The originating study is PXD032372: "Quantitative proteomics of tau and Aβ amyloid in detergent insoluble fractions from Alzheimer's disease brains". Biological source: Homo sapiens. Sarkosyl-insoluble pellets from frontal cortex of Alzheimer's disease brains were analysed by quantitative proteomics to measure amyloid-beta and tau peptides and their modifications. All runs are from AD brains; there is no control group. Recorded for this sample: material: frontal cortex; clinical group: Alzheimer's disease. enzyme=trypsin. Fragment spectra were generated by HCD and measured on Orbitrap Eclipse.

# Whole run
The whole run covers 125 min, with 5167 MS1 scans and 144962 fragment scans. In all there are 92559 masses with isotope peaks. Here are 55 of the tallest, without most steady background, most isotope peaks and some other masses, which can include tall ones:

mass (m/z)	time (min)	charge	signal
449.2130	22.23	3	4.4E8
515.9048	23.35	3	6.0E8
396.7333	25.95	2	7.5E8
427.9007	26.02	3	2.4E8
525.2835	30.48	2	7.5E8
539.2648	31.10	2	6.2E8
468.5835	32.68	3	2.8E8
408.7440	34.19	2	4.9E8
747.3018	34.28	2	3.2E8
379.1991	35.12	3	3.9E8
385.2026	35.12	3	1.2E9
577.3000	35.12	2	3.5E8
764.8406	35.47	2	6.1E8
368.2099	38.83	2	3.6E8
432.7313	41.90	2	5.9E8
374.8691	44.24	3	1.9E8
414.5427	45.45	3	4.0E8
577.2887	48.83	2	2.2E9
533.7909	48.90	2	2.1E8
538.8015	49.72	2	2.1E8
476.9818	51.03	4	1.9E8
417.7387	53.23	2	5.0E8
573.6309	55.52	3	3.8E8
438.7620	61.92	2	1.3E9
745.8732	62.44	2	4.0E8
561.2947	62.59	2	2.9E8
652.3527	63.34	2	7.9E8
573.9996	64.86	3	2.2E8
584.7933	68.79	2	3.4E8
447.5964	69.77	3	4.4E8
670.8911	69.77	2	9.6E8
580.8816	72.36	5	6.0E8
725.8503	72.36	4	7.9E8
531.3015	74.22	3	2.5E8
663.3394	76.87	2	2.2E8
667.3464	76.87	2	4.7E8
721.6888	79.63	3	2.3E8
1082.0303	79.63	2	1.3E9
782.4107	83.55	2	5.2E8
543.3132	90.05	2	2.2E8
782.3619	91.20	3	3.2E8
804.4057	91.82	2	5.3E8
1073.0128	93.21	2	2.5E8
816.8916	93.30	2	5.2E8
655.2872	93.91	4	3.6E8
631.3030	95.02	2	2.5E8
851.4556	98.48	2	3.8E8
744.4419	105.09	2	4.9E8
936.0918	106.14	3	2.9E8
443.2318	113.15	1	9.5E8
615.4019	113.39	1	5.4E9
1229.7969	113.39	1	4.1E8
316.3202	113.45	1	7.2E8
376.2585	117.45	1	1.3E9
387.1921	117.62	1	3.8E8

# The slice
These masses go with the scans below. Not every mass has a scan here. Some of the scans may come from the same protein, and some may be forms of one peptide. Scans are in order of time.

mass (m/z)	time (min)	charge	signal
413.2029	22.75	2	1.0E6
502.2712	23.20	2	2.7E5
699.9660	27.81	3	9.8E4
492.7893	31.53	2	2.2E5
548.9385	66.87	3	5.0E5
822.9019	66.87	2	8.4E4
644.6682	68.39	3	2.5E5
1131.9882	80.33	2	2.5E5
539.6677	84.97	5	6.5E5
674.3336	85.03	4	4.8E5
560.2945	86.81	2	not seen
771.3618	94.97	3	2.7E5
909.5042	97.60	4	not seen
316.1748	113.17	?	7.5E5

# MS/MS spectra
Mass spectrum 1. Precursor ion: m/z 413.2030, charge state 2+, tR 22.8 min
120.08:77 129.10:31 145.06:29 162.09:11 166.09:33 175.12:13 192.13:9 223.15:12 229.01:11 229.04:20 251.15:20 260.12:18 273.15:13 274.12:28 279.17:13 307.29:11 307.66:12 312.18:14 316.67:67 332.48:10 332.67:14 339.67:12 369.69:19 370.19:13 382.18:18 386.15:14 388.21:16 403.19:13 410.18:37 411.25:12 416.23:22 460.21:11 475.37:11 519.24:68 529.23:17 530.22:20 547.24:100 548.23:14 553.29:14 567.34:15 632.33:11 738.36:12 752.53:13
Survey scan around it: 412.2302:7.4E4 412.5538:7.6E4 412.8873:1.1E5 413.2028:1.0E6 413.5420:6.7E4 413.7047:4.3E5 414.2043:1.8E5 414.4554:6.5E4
Best hit: SGQHHIF
Assignment confidence: 99%
Ion assignments: 120.08 (immonium F), 145.06 (b2), 166.09 (y1), 223.15 (int. HI-CO), 251.15 (int. HI), 274.12 (b5(2+)), 279.17 (y2), 332.67 (y5-NH3(2+)), 369.69 (y6(2+)), 382.18 (a4), 388.21 (int. HHI), 410.18 (b4), 416.23 (y3), 460.21 (int. GQHH), 519.24 (a5), 529.23 (b5-H2O), 530.22 (b5-NH3), 547.24 (b5), 553.29 (y4), 738.36 (y6)

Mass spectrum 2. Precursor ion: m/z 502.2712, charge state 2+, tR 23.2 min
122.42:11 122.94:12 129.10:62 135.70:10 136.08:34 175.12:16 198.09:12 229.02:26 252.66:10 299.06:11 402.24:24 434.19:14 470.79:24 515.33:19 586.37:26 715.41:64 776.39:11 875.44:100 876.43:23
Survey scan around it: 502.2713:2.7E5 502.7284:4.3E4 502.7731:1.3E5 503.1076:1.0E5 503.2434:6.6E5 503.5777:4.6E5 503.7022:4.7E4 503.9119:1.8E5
Best hit: KC(+57.02)EALAVGR
Assignment confidence: 99%
Ion assignments: 175.12 (y1), 402.24 (y4), 515.33 (y5), 586.37 (y6), 715.41 (y7), 875.44 (y8)

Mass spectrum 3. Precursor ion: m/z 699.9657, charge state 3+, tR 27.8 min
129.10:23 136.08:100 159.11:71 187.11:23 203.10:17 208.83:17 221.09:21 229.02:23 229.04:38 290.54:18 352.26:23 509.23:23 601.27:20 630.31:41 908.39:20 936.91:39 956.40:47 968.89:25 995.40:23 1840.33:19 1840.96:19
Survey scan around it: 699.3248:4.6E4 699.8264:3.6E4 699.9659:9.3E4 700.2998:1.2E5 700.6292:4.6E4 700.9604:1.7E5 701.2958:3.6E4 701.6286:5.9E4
Best hit: SVYSDRGDDSPDSSPEEQK
Assignment confidence: 60%
Ion assignments: 129.10 (y1-H2O), 136.08 (immonium Y), 159.11 (a2), 187.11 (b2), 630.31 (y5), 956.40 (y17(2+)), 995.40 (b9)

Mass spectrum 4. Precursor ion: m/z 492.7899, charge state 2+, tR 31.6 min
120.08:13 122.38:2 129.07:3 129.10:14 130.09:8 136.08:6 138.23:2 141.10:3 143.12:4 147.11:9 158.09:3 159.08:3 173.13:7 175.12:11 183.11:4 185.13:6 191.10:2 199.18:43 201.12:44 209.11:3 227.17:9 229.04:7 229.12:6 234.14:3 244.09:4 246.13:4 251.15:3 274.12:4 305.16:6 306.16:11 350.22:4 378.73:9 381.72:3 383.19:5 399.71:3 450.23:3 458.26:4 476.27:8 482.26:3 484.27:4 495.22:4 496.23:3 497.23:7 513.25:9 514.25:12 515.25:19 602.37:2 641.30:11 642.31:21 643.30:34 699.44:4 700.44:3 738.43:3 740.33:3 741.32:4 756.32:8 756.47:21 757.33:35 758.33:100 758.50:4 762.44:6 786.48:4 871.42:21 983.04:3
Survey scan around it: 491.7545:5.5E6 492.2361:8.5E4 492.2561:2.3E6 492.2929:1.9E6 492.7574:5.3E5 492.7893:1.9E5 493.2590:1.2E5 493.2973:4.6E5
Best hit: DIGPEVVKK
Assignment confidence: 55%
Ion assignments: 129.10 (y1-H2O), 130.09 (y1-NH3), 147.11 (y1), 201.12 (a2), 229.12 (b2), 350.22 (y6(2+)), 378.73 (y7(2+)), 383.19 (b4), 699.44 (y6)

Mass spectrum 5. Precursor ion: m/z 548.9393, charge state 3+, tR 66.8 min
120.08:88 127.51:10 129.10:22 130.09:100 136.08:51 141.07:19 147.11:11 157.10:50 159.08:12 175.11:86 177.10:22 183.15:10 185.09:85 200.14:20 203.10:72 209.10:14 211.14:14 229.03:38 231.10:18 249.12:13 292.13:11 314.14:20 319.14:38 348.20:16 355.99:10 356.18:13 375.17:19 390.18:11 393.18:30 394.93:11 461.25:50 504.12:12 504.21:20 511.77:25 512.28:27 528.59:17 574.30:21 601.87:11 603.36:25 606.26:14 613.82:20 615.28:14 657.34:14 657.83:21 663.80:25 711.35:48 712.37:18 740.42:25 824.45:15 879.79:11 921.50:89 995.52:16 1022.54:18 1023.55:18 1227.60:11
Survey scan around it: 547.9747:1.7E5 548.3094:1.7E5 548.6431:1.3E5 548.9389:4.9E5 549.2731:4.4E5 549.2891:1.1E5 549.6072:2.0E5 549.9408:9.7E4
Best hit: TTESGFTPLHIAAHY
Assignment confidence: 99%
Ion assignments: 120.08 (immonium F), 136.08 (immonium Y), 175.11 (a2), 183.15 (int. PL-CO), 185.09 (b2-H2O), 203.10 (b2), 209.10 (int. AH), 211.14 (int. PL), 231.10 (int. TE), 249.12 (int. FT), 292.13 (int. SGF), 314.14 (b3-H2O), 319.14 (y2), 356.18 (y6(2+)), 390.18 (y3), 393.18 (int. SGFT), 461.25 (y8(2+)), 511.77 (y9(2+)), 512.28 (y9(2+) iso1), 574.30 (y5), 603.36 (int. PLHIAA), 613.82 (y11(2+)), 657.34 (y12(2+)), 711.35 (y6), 824.45 (y7), 921.50 (y8), 1022.54 (y9)

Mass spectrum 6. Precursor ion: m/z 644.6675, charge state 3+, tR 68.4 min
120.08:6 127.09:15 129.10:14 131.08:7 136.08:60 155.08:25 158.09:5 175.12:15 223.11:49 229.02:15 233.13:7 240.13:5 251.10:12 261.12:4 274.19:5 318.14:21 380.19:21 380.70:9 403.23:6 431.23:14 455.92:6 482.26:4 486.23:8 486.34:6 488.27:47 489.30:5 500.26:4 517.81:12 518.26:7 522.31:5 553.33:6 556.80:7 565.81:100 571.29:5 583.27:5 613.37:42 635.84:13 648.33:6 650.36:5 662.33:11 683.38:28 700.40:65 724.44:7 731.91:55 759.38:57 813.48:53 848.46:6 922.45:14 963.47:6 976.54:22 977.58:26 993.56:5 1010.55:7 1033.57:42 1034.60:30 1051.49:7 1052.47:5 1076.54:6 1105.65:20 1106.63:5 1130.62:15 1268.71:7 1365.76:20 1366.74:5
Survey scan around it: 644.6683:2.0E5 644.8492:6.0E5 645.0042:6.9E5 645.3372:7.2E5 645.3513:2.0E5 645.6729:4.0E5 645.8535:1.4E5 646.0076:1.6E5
Best hit: QKAPLEITEYPC(+57.02)VEVR
Assignment confidence: 90%
Ion assignments: 120.08 (b2-H2O(2+)), 136.08 (immonium Y), 158.09 (y1-NH3), 175.12 (y1), 240.13 (b2-NH3), 274.19 (y2), 380.19 (y6(2+)), 403.23 (y3), 635.84 (b11(2+)), 650.36 (b6-NH3), 662.33 (y5), 759.38 (y6), 922.45 (y7), 1010.55 (b9), 1051.49 (y8)

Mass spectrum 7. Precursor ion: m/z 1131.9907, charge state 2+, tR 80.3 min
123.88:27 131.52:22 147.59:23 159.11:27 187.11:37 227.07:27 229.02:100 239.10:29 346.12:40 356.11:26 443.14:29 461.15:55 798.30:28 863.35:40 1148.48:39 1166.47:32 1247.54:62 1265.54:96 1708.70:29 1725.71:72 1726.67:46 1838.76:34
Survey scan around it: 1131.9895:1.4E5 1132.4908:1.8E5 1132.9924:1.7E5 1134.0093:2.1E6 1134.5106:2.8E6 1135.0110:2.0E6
Best hit: ESETC(+57.02)DHPPIVSEEDISVGY
Assignment confidence: 90%
Ion assignments: 159.11 (int. VS-CO), 187.11 (int. VS), 239.10 (y2), 346.12 (b3), 461.15 (int. SEED), 863.35 (b15(2+)), 1148.48 (b10-H2O), 1166.47 (b10), 1247.54 (b11-H2O), 1265.54 (b11), 1725.71 (b15), 1838.76 (b16)

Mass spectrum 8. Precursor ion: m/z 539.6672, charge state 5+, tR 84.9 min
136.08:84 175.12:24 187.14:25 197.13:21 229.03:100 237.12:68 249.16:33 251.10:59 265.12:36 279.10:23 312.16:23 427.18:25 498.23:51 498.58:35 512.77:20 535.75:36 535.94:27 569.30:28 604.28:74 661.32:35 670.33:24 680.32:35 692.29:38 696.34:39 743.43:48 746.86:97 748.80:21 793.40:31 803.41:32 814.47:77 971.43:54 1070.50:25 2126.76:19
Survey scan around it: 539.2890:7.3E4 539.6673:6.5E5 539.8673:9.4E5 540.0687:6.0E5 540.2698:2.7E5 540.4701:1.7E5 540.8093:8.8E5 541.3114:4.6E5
Best hit: APVDDVTLDYLTALHVAAHC(+57.02)GHYR
Assignment confidence: 90%
Ion assignments: 136.08 (immonium Y), 175.12 (y1), 197.13 (int. PV), 251.10 (int. DY-CO), 279.10 (int. DY), 312.16 (int. PVD), 427.18 (int. PVDD), 498.23 (b5), 535.75 (y9(2+)), 535.94 (y14(3+)), 604.28 (y10(2+)), 680.32 (b7-H2O), 692.29 (y5), 696.34 (y12(2+)), 746.86 (y13(2+)), 793.40 (b8-H2O), 803.41 (y14(2+)), 971.43 (y8), 1070.50 (y9)

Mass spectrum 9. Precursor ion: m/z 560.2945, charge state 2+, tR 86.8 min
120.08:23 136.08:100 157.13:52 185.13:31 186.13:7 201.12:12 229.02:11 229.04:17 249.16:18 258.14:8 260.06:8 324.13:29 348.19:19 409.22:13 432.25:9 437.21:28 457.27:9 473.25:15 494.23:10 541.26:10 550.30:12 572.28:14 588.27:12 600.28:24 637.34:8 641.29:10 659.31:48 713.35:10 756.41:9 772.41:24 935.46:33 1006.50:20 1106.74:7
Best hit: LAYIADHLGF
Assignment confidence: 99%
Ion assignments: 120.08 (immonium F), 136.08 (immonium Y), 157.13 (a2), 185.13 (b2), 324.13 (int. ADH), 348.19 (b3), 437.21 (int. IADH), 473.25 (y4), 588.27 (y5), 641.29 (y6-H2O), 659.31 (y6), 772.41 (y7), 935.46 (y8), 1006.50 (y9)

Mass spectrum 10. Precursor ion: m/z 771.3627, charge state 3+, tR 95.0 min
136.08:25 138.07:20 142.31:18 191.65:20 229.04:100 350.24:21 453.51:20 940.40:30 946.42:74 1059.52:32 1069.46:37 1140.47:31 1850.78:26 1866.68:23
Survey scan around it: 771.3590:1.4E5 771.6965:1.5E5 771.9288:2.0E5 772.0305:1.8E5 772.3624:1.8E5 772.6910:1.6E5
Best hit: KVC(+57.02)DNTLDIIAEYDEEWAK
Assignment confidence: 90%
Ion assignments: 136.08 (immonium Y), 940.40 (y7), 946.42 (b8), 1059.52 (b9), 1069.46 (y8), 1140.47 (y9)

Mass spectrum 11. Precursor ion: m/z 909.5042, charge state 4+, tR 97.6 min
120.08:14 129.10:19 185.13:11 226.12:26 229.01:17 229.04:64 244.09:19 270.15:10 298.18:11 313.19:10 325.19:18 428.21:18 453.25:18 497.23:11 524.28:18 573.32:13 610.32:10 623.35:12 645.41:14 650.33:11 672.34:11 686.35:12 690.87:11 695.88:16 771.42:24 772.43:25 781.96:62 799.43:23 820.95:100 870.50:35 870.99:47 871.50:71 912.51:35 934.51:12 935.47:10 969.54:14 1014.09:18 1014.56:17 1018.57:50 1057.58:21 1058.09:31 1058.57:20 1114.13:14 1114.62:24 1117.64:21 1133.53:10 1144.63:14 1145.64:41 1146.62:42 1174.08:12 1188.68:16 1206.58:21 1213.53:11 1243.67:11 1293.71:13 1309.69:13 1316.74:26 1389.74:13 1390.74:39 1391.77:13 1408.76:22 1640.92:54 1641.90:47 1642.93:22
Best hit: IKQDSNLIGPEGGVLSSTVVPQVQAVFPEGALTKR
Assignment confidence: 90%
Ion assignments: 120.08 (immonium F), 226.12 (int. PQ), 244.09 (int. QD), 325.19 (int. VPQ), 453.25 (int. PQVQ), 623.35 (int. PQVQAV), 645.41 (y6), 686.35 (b6), 695.88 (b14-H2O(2+)), 772.43 (y14(2+)), 799.43 (b7), 820.95 (y15(2+)), 870.50 (y16(2+)), 871.50 (y8), 912.51 (b8), 969.54 (b9), 1018.57 (y9), 1057.58 (y20(2+)), 1058.09 (y20(2+) iso1), 1114.13 (y21(2+)), 1117.64 (y10), 1188.68 (y11), 1309.69 (b13), 1316.74 (y12), 1390.74 (b14-H2O), 1408.76 (b14), 1640.92 (y15)
Likely interfering peptide: LAQDPFPLYPGEVLEK [z=2] - 185.13 (b2), 313.19 (b3), 428.21 (b4), 672.34 (b6), 771.42 (y7), 1144.63 (y10)

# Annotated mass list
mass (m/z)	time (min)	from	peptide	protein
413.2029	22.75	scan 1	SGQHHIF	ANK2
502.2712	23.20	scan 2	KC(+57.02)EALAVGR	ANK2
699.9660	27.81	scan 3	SVYSDRGDDSPDSSPEEQK (uncertain)	ANK2, if the peptide is right
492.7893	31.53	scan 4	DIGPEVVKK (uncertain)	HSD17B4, if the peptide is right
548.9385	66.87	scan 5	TTESGFTPLHIAAHY	ANK2
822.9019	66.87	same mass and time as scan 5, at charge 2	TTESGFTPLHIAAHY	ANK2
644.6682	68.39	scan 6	QKAPLEITEYPC(+57.02)VEVR	ANK2
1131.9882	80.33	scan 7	ESETC(+57.02)DHPPIVSEEDISVGY	ANK2
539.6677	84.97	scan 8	APVDDVTLDYLTALHVAAHC(+57.02)GHYR	ANK2
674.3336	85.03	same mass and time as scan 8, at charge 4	APVDDVTLDYLTALHVAAHC(+57.02)GHYR	ANK2
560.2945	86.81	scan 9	LAYIADHLGF	ANK2
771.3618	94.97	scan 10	KVC(+57.02)DNTLDIIAEYDEEWAK	KIFAP3
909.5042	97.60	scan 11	IKQDSNLIGPEGGVLSSTVVPQVQAVFPEGALTKR	ANK2
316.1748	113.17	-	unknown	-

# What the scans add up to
- Scans 1, 2, 5, 6, 7, 8, 9 and 11: 8 peptides of Ankyrin-2 (ANK2, Q01484). These scans cover residues 229-243, 356-379, 1157-1191, 1395-1401, 1605-1620, 1665-1673, 3573-3582 and 3702-3721 of its 3957 residues. Scan 3 may belong here too.